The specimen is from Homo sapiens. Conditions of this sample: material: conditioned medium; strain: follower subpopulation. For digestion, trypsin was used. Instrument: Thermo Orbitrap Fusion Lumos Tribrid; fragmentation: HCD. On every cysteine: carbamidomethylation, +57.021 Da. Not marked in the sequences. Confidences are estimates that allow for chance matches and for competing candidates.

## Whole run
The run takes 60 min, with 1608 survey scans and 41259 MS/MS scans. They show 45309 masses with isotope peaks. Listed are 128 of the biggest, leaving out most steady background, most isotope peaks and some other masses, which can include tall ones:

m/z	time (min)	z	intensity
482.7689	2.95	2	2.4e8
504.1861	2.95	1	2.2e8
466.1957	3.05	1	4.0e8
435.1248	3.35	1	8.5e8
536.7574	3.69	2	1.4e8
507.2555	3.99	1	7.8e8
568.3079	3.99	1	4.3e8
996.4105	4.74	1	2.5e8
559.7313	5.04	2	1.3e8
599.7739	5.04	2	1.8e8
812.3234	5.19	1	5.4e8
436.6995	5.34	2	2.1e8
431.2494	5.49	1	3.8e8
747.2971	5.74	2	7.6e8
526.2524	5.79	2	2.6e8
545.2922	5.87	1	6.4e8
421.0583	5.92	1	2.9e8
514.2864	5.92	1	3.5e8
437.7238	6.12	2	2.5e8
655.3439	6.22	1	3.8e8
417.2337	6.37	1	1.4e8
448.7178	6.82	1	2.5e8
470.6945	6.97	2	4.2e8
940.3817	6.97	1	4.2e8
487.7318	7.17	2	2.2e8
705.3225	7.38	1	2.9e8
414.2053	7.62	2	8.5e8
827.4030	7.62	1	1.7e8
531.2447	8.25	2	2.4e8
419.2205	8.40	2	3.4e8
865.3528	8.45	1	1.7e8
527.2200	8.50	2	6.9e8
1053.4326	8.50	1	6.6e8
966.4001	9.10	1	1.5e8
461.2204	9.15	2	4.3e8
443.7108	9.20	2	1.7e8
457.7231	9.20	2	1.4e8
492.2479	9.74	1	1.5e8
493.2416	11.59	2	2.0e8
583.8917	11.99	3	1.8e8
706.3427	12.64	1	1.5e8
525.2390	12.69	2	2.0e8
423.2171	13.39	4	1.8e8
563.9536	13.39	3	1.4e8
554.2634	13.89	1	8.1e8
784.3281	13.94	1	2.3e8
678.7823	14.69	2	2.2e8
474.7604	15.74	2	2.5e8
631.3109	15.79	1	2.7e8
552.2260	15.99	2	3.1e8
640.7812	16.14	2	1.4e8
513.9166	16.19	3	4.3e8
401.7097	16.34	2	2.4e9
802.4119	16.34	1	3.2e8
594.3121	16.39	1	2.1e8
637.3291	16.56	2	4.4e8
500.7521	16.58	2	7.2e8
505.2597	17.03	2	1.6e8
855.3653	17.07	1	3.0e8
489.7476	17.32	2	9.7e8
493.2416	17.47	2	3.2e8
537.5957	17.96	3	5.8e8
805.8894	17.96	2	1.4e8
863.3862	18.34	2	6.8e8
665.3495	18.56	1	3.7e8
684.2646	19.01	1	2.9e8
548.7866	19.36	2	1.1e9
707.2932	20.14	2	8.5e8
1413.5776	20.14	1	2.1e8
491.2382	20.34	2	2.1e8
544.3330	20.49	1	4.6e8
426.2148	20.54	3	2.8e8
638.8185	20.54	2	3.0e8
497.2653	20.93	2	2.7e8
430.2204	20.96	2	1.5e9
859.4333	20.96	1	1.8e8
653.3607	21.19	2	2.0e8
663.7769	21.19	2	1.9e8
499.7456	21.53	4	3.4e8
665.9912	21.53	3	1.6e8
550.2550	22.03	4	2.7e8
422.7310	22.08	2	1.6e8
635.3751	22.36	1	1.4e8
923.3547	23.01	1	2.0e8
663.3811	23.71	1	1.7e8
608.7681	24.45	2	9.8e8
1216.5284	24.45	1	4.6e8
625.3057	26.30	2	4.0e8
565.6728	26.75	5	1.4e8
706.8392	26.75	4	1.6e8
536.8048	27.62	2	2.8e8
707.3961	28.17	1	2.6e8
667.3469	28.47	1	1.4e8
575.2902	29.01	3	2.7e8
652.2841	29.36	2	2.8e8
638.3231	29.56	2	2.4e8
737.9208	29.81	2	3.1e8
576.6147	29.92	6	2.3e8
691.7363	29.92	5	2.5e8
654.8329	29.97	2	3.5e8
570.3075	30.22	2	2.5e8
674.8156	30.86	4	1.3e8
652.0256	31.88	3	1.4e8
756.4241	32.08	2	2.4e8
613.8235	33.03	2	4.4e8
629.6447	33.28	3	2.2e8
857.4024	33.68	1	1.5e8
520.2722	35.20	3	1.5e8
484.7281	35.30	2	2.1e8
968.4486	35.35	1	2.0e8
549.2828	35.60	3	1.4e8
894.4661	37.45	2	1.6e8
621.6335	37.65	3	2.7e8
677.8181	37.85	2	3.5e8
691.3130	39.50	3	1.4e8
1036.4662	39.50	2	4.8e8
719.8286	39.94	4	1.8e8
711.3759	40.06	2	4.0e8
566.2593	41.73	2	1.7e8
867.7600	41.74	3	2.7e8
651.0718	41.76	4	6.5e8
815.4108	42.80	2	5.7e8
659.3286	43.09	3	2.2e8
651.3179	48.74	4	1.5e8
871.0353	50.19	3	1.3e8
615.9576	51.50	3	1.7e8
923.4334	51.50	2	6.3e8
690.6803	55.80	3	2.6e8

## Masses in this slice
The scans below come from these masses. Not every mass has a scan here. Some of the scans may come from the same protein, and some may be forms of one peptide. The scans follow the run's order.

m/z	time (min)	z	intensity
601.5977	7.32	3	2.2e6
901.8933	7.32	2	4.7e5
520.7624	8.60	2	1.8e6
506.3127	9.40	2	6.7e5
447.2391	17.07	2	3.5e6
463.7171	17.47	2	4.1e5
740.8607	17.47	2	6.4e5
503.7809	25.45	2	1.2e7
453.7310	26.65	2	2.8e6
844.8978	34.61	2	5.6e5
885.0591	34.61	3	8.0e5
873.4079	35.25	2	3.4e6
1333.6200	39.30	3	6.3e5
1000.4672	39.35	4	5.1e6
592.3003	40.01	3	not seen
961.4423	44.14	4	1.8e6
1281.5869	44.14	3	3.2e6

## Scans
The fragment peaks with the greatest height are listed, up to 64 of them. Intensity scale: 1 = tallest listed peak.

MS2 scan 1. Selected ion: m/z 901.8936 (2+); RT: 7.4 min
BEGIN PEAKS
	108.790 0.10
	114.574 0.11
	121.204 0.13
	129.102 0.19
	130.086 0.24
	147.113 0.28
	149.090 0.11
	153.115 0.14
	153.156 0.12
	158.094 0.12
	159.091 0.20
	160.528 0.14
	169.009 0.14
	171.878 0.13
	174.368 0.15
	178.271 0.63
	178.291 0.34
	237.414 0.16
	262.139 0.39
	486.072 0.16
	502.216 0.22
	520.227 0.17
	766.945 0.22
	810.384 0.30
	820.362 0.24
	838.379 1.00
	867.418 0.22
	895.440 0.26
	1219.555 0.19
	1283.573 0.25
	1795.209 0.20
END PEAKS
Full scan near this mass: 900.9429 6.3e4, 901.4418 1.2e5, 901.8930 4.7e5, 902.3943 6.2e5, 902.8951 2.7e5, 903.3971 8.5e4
Call: APRPQSEESWDEEDK
Conf.: fairly high, 90%
Alternatives: none close
Labelled peaks:
* 147.113 = y1
* 262.139 = y2
* 520.227 = y4
* 895.440 = b8
* 1283.573 = b11
* 129.102 = y1-H2O
* 130.086 = y1-NH3
* 502.216 = y4-H2O
* 159.091 = imm(W)

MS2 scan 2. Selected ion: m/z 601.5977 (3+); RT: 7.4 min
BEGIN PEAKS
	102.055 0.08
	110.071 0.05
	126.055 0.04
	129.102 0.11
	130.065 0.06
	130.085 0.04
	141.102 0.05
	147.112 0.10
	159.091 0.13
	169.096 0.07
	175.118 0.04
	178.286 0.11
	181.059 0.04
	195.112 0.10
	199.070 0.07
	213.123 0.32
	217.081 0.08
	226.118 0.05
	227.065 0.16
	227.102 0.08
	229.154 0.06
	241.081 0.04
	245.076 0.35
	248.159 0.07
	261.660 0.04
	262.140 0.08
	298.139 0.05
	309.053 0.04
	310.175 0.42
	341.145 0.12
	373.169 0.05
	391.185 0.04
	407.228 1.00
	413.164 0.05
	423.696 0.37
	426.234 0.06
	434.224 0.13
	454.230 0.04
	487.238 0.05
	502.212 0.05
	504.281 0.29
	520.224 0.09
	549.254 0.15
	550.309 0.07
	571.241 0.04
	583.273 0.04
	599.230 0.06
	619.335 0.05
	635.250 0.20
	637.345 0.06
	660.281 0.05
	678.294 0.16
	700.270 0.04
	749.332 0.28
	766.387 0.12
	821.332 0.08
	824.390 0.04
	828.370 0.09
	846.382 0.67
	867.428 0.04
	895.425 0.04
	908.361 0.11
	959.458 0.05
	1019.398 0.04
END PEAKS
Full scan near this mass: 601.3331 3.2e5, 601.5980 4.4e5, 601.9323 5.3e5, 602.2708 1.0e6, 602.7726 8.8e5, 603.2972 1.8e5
The same neutral mass as scan 1, at another charge and at about the same time. Recurring here: that scan's b8, y1, y2 and y4.
Call: APRPQSEESWDEEDK
Conf.: high, 99%
Alternatives: none close
Labelled peaks:
* 147.112 = y1
* 262.140 = y2
* 391.185 = y3
* 520.224 = y4
* 635.250 = y5
* 821.332 = y6
* 908.361 = y7
* 169.096 = b2
* 550.309 = b5
* 637.345 = b6
* 766.387 = b7
* 895.425 = b8
* 129.102 = y1-H2O
* 130.085 = y1-NH3
* 373.169 = y3-H2O
* 502.212 = y4-H2O
* 1019.398 = y8-H2O
* 619.335 = b6-H2O
* 310.175 = b6-H2O²⁺
* 141.102 = a2
* 867.428 = a8
* 102.055 = imm(E)
* 159.091 = imm(W)

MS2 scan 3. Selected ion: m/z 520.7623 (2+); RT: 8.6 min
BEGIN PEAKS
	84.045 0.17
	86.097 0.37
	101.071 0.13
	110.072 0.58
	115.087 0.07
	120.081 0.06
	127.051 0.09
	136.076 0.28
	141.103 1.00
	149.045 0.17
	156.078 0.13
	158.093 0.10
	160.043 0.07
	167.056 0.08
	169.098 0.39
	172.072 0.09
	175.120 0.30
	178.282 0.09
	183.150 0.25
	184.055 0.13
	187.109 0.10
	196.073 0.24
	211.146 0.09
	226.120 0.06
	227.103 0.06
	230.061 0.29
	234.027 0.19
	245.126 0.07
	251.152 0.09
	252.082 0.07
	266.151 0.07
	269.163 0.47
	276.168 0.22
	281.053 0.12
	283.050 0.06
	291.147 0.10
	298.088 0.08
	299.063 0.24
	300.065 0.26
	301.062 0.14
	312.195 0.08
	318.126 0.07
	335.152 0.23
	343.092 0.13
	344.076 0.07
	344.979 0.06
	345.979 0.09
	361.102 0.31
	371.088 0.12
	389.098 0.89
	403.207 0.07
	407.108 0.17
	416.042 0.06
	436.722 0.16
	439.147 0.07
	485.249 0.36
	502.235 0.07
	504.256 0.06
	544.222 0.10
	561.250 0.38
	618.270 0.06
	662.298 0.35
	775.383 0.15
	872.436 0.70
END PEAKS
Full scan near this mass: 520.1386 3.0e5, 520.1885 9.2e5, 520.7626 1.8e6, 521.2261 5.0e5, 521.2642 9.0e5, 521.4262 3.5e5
Call: APPITPECR
Conf.: high, 99%
Alternatives: none close
Labelled peaks:
* 175.120 = y1
* 335.152 = y2
* 561.250 = y4
* 662.298 = y5
* 775.383 = y6
* 872.436 = y7
* 436.722 = y7²⁺
* 485.249 = y8²⁺
* 169.098 = b2
* 266.151 = b3
* 158.093 = y1-NH3
* 318.126 = y2-NH3
* 544.222 = y4-NH3
* 141.103 = a2
* 312.195 = int(PIT)
* 84.045 = imm(E-H2O)
* 86.097 = imm(L/I)

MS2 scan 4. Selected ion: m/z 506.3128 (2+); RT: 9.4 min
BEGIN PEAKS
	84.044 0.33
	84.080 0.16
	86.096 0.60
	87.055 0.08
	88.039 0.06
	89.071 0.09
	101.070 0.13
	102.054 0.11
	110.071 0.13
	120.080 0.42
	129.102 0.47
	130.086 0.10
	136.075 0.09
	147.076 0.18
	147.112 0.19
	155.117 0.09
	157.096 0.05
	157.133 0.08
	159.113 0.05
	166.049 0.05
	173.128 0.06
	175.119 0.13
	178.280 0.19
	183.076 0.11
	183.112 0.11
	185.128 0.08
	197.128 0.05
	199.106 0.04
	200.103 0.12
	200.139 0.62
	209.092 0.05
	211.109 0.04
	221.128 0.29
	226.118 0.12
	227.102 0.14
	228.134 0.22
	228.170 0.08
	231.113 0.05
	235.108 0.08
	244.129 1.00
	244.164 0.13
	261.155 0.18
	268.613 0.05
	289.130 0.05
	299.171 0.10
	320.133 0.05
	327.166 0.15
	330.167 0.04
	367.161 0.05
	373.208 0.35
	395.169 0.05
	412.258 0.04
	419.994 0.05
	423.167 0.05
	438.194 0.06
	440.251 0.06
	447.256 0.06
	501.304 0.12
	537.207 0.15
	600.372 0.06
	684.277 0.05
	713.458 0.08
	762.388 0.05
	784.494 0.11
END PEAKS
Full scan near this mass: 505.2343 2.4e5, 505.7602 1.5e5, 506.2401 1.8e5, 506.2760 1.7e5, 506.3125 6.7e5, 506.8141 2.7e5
Call: NLALVKPEK
Conf.: high, 99%
Alternatives: none close
Labelled peaks:
* 147.112 = y1
* 373.208 = y3
* 501.304 = y4
* 600.372 = y5
* 713.458 = y6
* 784.494 = y7
* 228.134 = b2
* 299.171 = b3
* 412.258 = b4
* 129.102 = y1-H2O
* 130.086 = y1-NH3
* 211.109 = b2-NH3
* 87.055 = a1
* 200.139 = a2
* 84.044 = imm(E-H2O)
* 84.080 = imm(K-NH3)
* 86.096 = imm(L/I)
* 102.054 = imm(E)

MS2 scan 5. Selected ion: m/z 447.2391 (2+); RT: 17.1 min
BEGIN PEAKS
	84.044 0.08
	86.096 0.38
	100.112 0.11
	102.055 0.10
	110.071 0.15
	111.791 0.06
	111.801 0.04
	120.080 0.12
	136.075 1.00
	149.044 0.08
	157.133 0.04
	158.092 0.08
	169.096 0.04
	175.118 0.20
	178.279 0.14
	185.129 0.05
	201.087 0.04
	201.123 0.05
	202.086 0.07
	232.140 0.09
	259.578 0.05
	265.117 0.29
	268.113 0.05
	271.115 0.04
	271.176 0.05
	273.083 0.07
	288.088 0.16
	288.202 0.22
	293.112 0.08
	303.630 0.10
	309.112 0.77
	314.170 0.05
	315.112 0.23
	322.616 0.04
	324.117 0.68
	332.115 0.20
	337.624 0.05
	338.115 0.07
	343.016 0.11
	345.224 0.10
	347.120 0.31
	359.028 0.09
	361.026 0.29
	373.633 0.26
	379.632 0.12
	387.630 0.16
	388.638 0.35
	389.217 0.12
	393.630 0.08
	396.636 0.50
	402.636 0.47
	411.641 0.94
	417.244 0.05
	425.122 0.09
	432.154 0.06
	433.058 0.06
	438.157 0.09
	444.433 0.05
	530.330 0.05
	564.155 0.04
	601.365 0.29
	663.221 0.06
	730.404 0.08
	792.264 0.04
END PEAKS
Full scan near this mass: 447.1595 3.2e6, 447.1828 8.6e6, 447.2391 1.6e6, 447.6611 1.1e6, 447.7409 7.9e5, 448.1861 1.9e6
Call: YEALELR
Conf.: fairly high, 95%
Alternatives: none close
Labelled peaks:
* 175.118 = y1
* 288.202 = y2
* 417.244 = y3
* 530.330 = y4
* 601.365 = y5
* 730.404 = y6
* 293.112 = b2
* 158.092 = y1-NH3
* 271.176 = y2-NH3
* 265.117 = a2
* 314.170 = int(EAL)
* 84.044 = imm(E-H2O)
* 86.096 = imm(L/I)
* 102.055 = imm(E)
* 136.075 = imm(Y)

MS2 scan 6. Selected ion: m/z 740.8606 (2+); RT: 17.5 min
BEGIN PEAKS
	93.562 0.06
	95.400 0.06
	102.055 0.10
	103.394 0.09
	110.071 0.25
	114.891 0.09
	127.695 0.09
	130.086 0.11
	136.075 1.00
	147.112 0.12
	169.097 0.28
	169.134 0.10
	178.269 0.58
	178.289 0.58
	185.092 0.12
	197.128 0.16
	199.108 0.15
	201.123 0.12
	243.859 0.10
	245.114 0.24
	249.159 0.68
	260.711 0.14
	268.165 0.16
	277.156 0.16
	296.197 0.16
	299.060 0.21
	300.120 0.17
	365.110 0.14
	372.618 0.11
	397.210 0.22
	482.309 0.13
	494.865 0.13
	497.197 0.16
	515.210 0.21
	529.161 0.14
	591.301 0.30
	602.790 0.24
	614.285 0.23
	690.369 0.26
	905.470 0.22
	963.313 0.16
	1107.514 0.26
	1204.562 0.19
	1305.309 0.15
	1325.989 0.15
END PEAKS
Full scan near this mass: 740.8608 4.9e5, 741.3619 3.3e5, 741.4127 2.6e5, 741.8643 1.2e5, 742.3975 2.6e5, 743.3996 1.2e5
Call: LYPSDSQVSEEVK
Conf.: high, 99%
Alternatives: none close
Labelled peaks:
* 147.112 = y1
* 591.301 = y5
* 690.369 = y6
* 905.470 = y8
* 1107.514 = y10
* 1204.562 = y11
* 602.790 = y11²⁺
* 277.156 = b2
* 130.086 = y1-NH3
* 249.159 = a2
* 300.120 = int(PSD)
* 515.210 = int(PSDSQ)
* 102.055 = imm(E)
* 136.075 = imm(Y)

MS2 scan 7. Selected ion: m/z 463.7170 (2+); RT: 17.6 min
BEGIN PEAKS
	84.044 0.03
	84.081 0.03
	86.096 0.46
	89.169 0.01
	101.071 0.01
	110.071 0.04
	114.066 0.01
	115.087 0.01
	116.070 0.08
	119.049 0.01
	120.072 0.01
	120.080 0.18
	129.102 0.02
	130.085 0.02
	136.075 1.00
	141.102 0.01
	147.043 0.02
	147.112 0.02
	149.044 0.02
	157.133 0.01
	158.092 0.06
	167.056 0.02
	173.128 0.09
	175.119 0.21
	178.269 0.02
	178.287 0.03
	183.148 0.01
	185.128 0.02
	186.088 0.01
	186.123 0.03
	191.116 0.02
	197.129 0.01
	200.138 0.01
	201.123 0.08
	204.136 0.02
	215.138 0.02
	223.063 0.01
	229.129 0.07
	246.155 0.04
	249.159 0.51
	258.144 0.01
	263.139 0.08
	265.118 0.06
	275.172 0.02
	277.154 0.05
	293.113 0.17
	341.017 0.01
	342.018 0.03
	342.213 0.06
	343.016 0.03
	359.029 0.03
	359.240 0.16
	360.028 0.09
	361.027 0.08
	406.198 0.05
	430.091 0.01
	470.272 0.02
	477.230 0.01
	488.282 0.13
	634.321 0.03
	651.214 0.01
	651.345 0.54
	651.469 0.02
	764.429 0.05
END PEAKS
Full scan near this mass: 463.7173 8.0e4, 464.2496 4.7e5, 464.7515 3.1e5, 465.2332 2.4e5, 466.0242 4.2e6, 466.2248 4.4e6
Call: no reliable match

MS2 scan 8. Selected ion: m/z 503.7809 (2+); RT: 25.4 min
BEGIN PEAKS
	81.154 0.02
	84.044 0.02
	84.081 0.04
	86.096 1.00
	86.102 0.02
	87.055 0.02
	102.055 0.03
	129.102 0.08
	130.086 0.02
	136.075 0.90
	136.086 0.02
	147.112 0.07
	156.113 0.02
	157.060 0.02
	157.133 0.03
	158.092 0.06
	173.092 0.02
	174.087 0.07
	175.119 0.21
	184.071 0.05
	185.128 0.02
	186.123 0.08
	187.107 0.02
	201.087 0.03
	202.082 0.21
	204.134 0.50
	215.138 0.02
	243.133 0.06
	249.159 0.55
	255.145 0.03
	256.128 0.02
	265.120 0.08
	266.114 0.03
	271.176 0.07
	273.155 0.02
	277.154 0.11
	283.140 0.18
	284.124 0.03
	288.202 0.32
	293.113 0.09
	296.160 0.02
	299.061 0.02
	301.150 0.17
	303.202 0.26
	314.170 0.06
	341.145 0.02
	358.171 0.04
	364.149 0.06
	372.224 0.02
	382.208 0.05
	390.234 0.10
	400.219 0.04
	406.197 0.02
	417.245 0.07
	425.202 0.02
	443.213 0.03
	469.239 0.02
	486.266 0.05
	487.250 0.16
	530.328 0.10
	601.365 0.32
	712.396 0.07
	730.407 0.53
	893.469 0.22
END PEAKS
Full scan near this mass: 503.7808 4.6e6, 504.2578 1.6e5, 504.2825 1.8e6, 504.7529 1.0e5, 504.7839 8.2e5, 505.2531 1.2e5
Relative to scan 5, the neutral mass is about 113.08 Da heavier. Recurring here: that scan's y1, y2, y3, y4, y5 and y6. Shifted by that mass: that scan's b2 to 406.197 (b3 here).
Call: IYEALELR
Conf.: high, 99%
Alternatives: none close
Labelled peaks:
* 175.119 = y1
* 288.202 = y2
* 417.245 = y3
* 530.328 = y4
* 601.365 = y5
* 730.407 = y6
* 893.469 = y7
* 277.154 = b2
* 406.197 = b3
* 158.092 = y1-NH3
* 271.176 = y2-NH3
* 400.219 = y3-NH3
* 712.396 = y6-H2O
* 249.159 = a2
* 157.133 = int(AL-CO)
* 173.092 = int(EA-CO)
* 185.128 = int(AL)
* 201.087 = int(EA)
* 215.138 = int(LE-CO)
* 243.133 = int(LE)
* 265.120 = int(YE-CO)
* 293.113 = int(YE)
* 296.160 = int(EAL-H2O)
* 314.170 = int(EAL)
* 364.149 = int(YEA)
* 443.213 = int(EALE)
* 84.044 = imm(E-H2O)
* 86.096 = imm(L/I)
* 102.055 = imm(E)
* 136.075 = imm(Y)

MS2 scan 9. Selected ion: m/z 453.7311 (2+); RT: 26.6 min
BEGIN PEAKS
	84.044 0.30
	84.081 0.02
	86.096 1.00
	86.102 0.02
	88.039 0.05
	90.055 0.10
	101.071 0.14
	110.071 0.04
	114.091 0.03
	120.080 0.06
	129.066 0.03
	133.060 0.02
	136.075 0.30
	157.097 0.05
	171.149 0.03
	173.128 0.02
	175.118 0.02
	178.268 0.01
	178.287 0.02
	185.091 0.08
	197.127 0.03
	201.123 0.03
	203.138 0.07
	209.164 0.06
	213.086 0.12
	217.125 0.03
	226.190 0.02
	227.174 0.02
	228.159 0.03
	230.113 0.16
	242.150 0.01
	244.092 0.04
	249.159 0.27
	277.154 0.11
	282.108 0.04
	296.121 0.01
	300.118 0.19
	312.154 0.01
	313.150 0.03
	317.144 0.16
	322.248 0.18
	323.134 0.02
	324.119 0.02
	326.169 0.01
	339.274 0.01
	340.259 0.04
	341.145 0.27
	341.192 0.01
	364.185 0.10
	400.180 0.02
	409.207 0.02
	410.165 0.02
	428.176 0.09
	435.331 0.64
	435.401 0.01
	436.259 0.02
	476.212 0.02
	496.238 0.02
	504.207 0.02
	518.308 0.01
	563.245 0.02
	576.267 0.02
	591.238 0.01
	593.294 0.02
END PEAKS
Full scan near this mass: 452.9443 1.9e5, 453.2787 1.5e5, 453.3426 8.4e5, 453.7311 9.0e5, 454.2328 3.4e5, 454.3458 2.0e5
Call: YISPDQLA
Conf.: low, 45%
Alternatives: other - low, 55%
Labelled peaks:
* 90.055 = y1
* 203.138 = y2
* 277.154 = b2
* 364.185 = b3
* 576.267 = b5
* 249.159 = a2
* 282.108 = int(SPD-H2O)
* 300.118 = int(SPD)
* 341.145 = int(PDQ)
* 428.176 = int(SPDQ)
* 84.044 = imm(Q-NH3)
* 86.096 = imm(L/I)
* 88.039 = imm(D)
* 101.071 = imm(Q)
* 136.075 = imm(Y)

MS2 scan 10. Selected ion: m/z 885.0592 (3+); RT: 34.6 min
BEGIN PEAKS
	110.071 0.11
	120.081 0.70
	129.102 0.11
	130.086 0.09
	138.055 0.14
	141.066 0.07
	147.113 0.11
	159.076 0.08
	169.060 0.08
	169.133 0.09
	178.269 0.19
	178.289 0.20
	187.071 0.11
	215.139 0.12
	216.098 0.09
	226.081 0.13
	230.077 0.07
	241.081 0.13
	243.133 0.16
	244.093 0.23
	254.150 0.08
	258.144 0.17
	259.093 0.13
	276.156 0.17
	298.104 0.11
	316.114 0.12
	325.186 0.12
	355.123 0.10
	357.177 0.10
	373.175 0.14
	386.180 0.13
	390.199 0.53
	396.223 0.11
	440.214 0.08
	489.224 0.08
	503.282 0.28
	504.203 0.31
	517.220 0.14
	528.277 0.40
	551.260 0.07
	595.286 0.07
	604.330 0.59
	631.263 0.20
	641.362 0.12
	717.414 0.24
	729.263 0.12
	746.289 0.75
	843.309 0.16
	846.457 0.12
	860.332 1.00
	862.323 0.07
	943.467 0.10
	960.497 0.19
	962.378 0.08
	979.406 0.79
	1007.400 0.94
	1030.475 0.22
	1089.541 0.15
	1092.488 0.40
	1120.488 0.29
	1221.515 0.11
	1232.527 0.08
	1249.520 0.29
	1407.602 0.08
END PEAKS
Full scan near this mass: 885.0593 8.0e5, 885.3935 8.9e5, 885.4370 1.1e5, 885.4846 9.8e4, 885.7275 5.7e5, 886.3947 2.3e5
Call: RDNMNDNFLEGEEENELTLNEK
Conf.: high, 99%
Alternatives: none close
Labelled peaks:
* 147.113 = y1
* 276.156 = y2
* 390.199 = y3
* 503.282 = y4
* 604.330 = y5
* 717.414 = y6
* 846.457 = y7
* 960.497 = y8
* 1089.541 = y9
* 386.180 = b3
* 517.220 = b4
* 631.263 = b5
* 746.289 = b6
* 860.332 = b7
* 1007.400 = b8
* 504.203 = b8²⁺
* 1120.488 = b9
* 1249.520 = b10
* 129.102 = y1-H2O
* 130.086 = y1-NH3
* 258.144 = y2-H2O
* 373.175 = y3-NH3
* 943.467 = y8-NH3
* 729.263 = b6-NH3
* 843.309 = b7-NH3
* 489.224 = a4
* 979.406 = a8
* 1092.488 = a9
* 159.076 = int(EG-CO)
* 169.060 = int(EG-H2O)
* 187.071 = int(EG)
* 215.139 = int(LT)
* 216.098 = int(EN-CO)
* 226.081 = int(EN-H2O)
* 230.077 = int(DN)
* 241.081 = int(EE-H2O)
* 243.133 = int(LE)
* 244.093 = int(EN)
* 259.093 = int(EE)
* 298.104 = int(EGE-H2O)
* 316.114 = int(EGE)
* 357.177 = int(NEL)
* 120.081 = imm(F)

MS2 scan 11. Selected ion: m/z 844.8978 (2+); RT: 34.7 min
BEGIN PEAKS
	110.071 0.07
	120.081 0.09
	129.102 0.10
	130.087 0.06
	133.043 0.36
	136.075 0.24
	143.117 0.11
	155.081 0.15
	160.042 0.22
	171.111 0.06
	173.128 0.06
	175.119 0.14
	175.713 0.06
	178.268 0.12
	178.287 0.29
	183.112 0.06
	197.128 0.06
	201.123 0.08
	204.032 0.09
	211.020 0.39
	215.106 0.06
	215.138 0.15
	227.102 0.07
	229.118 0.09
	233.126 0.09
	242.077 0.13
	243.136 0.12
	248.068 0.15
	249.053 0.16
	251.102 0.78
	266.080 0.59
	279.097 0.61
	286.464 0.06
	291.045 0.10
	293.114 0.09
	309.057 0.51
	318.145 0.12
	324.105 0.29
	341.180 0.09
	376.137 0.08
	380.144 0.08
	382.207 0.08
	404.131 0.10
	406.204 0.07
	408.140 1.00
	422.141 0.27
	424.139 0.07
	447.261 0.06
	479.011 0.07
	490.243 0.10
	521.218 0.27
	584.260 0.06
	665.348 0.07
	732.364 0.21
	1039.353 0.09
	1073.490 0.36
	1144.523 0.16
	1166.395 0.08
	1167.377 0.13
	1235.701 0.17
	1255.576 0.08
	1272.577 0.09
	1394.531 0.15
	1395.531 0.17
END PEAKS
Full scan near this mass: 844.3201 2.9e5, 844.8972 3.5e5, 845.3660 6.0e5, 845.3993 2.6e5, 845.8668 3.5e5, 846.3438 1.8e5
Call: YPGVQAPEDLEWER
Conf.: fairly high, 90%
Alternatives: none close
Labelled peaks:
* 175.119 = y1
* 490.243 = y3
* 732.364 = y5
* 1073.490 = y8
* 1144.523 = y9
* 1272.577 = y10
* 318.145 = b3
* 1255.576 = y10-NH3
* 233.126 = a2
* 136.075 = imm(Y)

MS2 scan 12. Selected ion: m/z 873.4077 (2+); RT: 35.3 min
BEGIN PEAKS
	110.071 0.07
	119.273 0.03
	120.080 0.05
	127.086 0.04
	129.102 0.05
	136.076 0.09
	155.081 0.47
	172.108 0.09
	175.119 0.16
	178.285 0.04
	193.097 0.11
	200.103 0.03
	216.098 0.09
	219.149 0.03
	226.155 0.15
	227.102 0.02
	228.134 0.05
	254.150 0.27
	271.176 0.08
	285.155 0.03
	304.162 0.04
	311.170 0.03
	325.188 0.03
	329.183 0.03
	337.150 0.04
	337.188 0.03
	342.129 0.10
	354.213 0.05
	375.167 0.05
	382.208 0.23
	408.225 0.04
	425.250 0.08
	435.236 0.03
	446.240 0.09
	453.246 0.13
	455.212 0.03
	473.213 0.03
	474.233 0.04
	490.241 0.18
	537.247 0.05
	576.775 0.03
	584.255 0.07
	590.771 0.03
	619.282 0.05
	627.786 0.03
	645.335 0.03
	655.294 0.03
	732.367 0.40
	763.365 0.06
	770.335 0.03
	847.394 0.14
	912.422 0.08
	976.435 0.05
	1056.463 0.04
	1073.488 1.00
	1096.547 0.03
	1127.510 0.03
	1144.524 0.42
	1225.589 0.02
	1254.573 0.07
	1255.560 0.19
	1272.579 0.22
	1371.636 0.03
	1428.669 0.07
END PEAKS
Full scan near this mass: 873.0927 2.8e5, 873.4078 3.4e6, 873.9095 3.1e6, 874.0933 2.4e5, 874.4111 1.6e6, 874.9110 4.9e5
Relative to scan 11, the neutral mass is about 57.02 Da heavier. Recurring here: that scan's y1, y3, y5, y8, y9 and y10. Shifted by that mass: scan 11's b3 to 375.167 (b4 here).
Call: GYPGVQAPEDLEWER
Conf.: high, 99%
Alternatives: none close
Labelled peaks:
* 175.119 = y1
* 304.162 = y2
* 490.241 = y3
* 619.282 = y4
* 732.367 = y5
* 847.394 = y6
* 976.435 = y7
* 1073.488 = y8
* 537.247 = y8²⁺
* 1144.524 = y9
* 1272.579 = y10
* 1428.669 = y12
* 763.365 = y13²⁺
* 375.167 = b4
* 474.233 = b5
* 473.213 = y3-NH3
* 1056.463 = y8-NH3
* 1254.573 = y10-H2O
* 1255.560 = y10-NH3
* 627.786 = y10-H2O²⁺
* 193.097 = a2
* 446.240 = a5
* 127.086 = int(PG-CO)
* 155.081 = int(PG)
* 172.108 = int(QA-CO)
* 200.103 = int(QA)
* 227.102 = int(PE)
* 228.134 = int(VQ)
* 254.150 = int(PGV)
* 285.155 = int(GVQ)
* 342.129 = int(PED)
* 382.208 = int(PGVQ)
* 453.246 = int(PGVQA)
* 455.212 = int(PEDL)
* 584.255 = int(PEDLE)
* 770.335 = int(PEDLEW)
* 136.076 = imm(Y)

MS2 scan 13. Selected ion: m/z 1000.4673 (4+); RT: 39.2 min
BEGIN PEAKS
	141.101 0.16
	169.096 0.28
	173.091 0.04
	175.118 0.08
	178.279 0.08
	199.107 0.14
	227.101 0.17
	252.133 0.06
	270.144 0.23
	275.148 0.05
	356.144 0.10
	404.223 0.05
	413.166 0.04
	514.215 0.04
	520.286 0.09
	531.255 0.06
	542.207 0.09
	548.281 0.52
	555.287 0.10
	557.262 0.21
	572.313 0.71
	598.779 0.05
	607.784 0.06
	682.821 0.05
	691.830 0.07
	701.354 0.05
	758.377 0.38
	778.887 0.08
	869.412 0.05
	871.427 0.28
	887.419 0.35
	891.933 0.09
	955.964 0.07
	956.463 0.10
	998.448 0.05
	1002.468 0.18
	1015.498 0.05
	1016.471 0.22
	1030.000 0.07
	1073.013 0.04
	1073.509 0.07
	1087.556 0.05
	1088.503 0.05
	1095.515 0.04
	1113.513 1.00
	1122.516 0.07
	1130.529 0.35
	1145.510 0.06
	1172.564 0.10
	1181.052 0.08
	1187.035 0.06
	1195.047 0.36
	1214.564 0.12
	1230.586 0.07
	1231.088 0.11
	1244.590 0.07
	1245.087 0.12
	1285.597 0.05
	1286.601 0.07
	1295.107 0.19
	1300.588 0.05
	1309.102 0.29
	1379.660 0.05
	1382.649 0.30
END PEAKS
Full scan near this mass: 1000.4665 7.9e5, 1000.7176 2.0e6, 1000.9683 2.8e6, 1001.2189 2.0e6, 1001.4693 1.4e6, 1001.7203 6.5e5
Call: RYVEPPEMIGPMRPEQFSDEVEPATPEEGEPATQR
Conf.: high, 99%
Alternatives: none close
Labelled peaks:
* 175.118 = y1
* 404.223 = y3
* 572.313 = y5
* 701.354 = y6
* 758.377 = y7
* 887.419 = y8
* 1113.513 = y10
* 557.262 = y10²⁺
* 1214.564 = y11
* 607.784 = y11²⁺
* 1285.597 = y12
* 1382.649 = y13
* 691.830 = y13²⁺
* 548.281 = b4
* 871.427 = b7
* 1002.468 = b8
* 1172.564 = b10
* 778.887 = b13²⁺
* 891.933 = b15²⁺
* 955.964 = b16²⁺
* 1073.013 = b18²⁺
* 1130.529 = b19²⁺
* 1195.047 = b20²⁺
* 1244.590 = b21²⁺
* 1309.102 = b22²⁺
* 555.287 = y5-NH3
* 869.412 = y8-H2O
* 998.448 = y9-H2O
* 598.779 = y11-H2O²⁺
* 682.821 = y13-H2O²⁺
* 531.255 = b4-NH3
* 1300.588 = b22-NH3²⁺
* 520.286 = a4
* 141.101 = int(PA-CO)
* 169.096 = int(PA)
* 173.091 = int(AT)
* 199.107 = int(TP)
* 227.101 = int(EP)
* 252.133 = int(PAT-H2O)
* 270.144 = int(PAT)
* 356.144 = int(PEE)
* 413.166 = int(PEEG)
* 542.207 = int(PEEGE)
* 956.463 = b16²⁺ M+1
* 1073.509 = b18²⁺ M+1
* 1245.087 = b21²⁺ M+1
* 1286.601 = y12 M+1

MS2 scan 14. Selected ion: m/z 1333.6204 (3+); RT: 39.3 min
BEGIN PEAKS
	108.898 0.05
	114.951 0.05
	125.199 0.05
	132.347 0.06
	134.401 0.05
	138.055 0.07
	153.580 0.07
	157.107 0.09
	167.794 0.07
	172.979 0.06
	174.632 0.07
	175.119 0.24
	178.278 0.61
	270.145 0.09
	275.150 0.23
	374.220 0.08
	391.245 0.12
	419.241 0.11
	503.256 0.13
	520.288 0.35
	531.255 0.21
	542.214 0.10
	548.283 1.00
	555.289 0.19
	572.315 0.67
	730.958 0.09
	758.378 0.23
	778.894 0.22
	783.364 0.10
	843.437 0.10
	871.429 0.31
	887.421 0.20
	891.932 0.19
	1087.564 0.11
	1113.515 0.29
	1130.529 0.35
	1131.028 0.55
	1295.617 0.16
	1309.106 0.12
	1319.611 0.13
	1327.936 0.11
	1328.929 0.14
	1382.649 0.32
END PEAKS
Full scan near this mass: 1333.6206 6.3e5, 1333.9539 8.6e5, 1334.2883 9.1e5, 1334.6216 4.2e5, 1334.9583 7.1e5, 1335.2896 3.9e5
The same neutral mass as scan 13, in a different charge state and at about the same time. Shared peaks include scan 13's b19²⁺, b22²⁺, y1, y5, y7, y8, y10 and y13.
Call: RYVEPPEMIGPMRPEQFSDEVEPATPEEGEPATQR
Conf.: fairly high, 90%
Alternatives: none close
Labelled peaks:
* 175.119 = y1
* 572.315 = y5
* 758.378 = y7
* 887.421 = y8
* 1113.515 = y10
* 1382.649 = y13
* 419.241 = b3
* 548.283 = b4
* 871.429 = b7
* 778.894 = b13²⁺
* 891.932 = b15²⁺
* 1130.529 = b19²⁺
* 1309.106 = b22²⁺
* 157.107 = y1-H2O
* 555.289 = y5-NH3
* 531.255 = b4-NH3
* 391.245 = a3
* 520.288 = a4
* 843.437 = a7
* 1327.936 = parent-NH3³⁺
* 270.145 = int(PAT)
* 1131.028 = b19²⁺ M+1

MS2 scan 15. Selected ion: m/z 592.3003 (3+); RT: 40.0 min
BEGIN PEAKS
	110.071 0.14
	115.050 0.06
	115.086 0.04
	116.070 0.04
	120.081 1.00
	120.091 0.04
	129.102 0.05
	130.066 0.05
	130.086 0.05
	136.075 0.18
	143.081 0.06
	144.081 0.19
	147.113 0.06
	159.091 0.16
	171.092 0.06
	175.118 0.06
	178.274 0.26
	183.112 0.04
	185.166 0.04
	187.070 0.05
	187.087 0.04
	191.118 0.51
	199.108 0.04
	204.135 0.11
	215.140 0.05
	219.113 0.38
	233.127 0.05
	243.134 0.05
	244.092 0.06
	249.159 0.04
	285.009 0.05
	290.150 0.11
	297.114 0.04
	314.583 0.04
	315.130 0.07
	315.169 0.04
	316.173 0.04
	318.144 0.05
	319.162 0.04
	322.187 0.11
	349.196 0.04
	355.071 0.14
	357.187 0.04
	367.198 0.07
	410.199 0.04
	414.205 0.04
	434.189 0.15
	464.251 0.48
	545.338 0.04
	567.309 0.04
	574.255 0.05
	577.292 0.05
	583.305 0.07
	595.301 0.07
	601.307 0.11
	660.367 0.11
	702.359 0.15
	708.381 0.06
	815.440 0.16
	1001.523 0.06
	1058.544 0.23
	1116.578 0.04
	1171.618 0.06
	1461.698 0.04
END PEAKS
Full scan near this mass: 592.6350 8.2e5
Call: FAAAGGELGWLTHPYGK
Conf.: high, 99%
Alternatives: none close
Labelled peaks:
* 147.113 = y1
* 204.135 = y2
* 367.198 = y3
* 464.251 = y4
* 601.307 = y5
* 702.359 = y6
* 815.440 = y7
* 1001.523 = y8
* 1058.544 = y9
* 1171.618 = y10
* 219.113 = b2
* 290.150 = b3
* 129.102 = y1-H2O
* 130.086 = y1-NH3
* 191.118 = a2
* 115.050 = int(GG)
* 115.086 = int(AA-CO)
* 143.081 = int(AA)
* 187.070 = int(GE)
* 215.140 = int(LT)
* 243.134 = int(EL)
* 244.092 = int(GGE)
* 315.130 = int(AGGE)
* 318.144 = int(PYG)
* 110.071 = imm(H)
* 120.081 = imm(F)
* 136.075 = imm(Y)
* 159.091 = imm(W)

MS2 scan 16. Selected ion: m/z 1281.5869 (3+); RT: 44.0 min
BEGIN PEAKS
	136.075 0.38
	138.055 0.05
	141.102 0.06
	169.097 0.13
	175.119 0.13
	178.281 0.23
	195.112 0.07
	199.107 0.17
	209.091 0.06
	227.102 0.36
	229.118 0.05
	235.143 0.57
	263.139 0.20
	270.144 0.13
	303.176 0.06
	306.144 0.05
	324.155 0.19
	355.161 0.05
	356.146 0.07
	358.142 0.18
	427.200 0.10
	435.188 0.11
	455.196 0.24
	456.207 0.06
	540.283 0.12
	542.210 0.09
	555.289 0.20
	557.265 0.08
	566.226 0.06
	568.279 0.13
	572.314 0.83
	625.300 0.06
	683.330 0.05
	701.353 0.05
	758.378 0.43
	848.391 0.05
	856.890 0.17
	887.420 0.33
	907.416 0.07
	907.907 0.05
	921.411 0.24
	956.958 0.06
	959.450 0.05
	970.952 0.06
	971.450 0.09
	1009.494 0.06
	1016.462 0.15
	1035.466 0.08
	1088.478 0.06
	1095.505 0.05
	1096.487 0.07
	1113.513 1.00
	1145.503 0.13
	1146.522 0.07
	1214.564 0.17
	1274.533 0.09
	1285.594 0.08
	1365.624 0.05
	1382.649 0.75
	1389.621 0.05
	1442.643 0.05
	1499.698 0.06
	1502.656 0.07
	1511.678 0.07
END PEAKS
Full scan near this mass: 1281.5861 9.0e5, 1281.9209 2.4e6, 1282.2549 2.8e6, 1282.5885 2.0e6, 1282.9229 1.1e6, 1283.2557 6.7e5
Against scan 14, this peptide measures about 156.10 Da lighter. Recurring here: scan 14's y1, y5, y7, y8 and y13. Moved by the same mass: that scan's b3 to 263.139 (b2 here).
Call: YVEPPEMIGPMRPEQFSDEVEPATPEEGEPATQR
Conf.: fairly high, 90%
Alternatives: none close
Labelled peaks:
* 175.119 = y1
* 303.176 = y2
* 572.314 = y5
* 701.353 = y6
* 758.378 = y7
* 887.420 = y8
* 557.265 = y10²⁺
* 1214.564 = y11
* 1285.594 = y12
* 1382.649 = y13
* 1511.678 = y14
* 971.450 = y18²⁺
* 1442.643 = y26²⁺
* 263.139 = b2
* 959.450 = b8
* 1016.462 = b9
* 1113.513 = b10
* 1365.624 = b24²⁺
* 555.289 = y5-NH3
* 1096.487 = y10-NH3
* 568.279 = b5-H2O
* 1095.505 = b10-H2O
* 235.143 = a2
* 141.102 = int(PA-CO)
* 169.097 = int(PA)
* 195.112 = int(PP)
* 199.107 = int(TP)
* 209.091 = int(EP-H2O)
* 227.102 = int(EP)
* 229.118 = int(VE)
* 270.144 = int(PAT)
* 306.144 = int(EPP-H2O)
* 324.155 = int(EPP)
* 355.161 = int(PEQ)
* 356.146 = int(PEE)
* 358.142 = int(PEM)
* 455.196 = int(PPEM)
* 542.210 = int(PEEGE)
* 625.300 = int(PPEMIG)
* 136.075 = imm(Y)

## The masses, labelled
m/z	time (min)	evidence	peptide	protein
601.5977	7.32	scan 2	APRPQSEESWDEEDK	CHGB
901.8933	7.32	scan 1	APRPQSEESWDEEDK	CHGB
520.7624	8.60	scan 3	APPITPECR	CHGB
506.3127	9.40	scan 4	NLALVKPEK	PDCD5
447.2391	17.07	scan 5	YEALELR	ENO1 (or a close relative)
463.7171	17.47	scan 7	unknown	-
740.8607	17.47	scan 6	LYPSDSQVSEEVK	CHGB
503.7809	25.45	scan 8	IYEALELR	ENO1 (or a close relative)
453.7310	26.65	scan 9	YISPDQLA (only a guess)	ENO1, if the peptide is right
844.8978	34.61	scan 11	YPGVQAPEDLEWER	CHGB
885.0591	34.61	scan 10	RDNMNDNFLEGEEENELTLNEK	CHGB
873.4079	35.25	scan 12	GYPGVQAPEDLEWER	CHGB
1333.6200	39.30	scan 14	RYVEPPEMIGPMRPEQFSDEVEPATPEEGEPATQR	GAGE13 (or a close relative)
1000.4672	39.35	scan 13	RYVEPPEMIGPMRPEQFSDEVEPATPEEGEPATQR	GAGE13 (or a close relative)
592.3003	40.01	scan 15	FAAAGGELGWLTHPYGK	EPHA2
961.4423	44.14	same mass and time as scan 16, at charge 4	YVEPPEMIGPMRPEQFSDEVEPATPEEGEPATQR	GAGE13 (or a close relative)
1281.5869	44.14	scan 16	YVEPPEMIGPMRPEQFSDEVEPATPEEGEPATQR	GAGE13 (or a close relative)

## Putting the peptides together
- Scans 1, 2, 3, 6, 10, 11 and 12: 6 peptides of Secretogranin-1 (CHGB, P05060). These scans cover residues 50-58, 141-153, 347-361, 372-386 and 539-560 of its 677 residues.
- Scans 5 and 8: 2 peptides of Alpha-enolase (ENO1, P06733). These scans cover residues 43-50 of its 434 residues. Each could also come from a close relative. Scan 9 may belong here too.
- Scans 13, 14 and 16: 2 peptides of G antigen 13 (GAGE13, Q4V321). These scans cover residues 16-50 of its 117 residues. Each could also come from a close relative.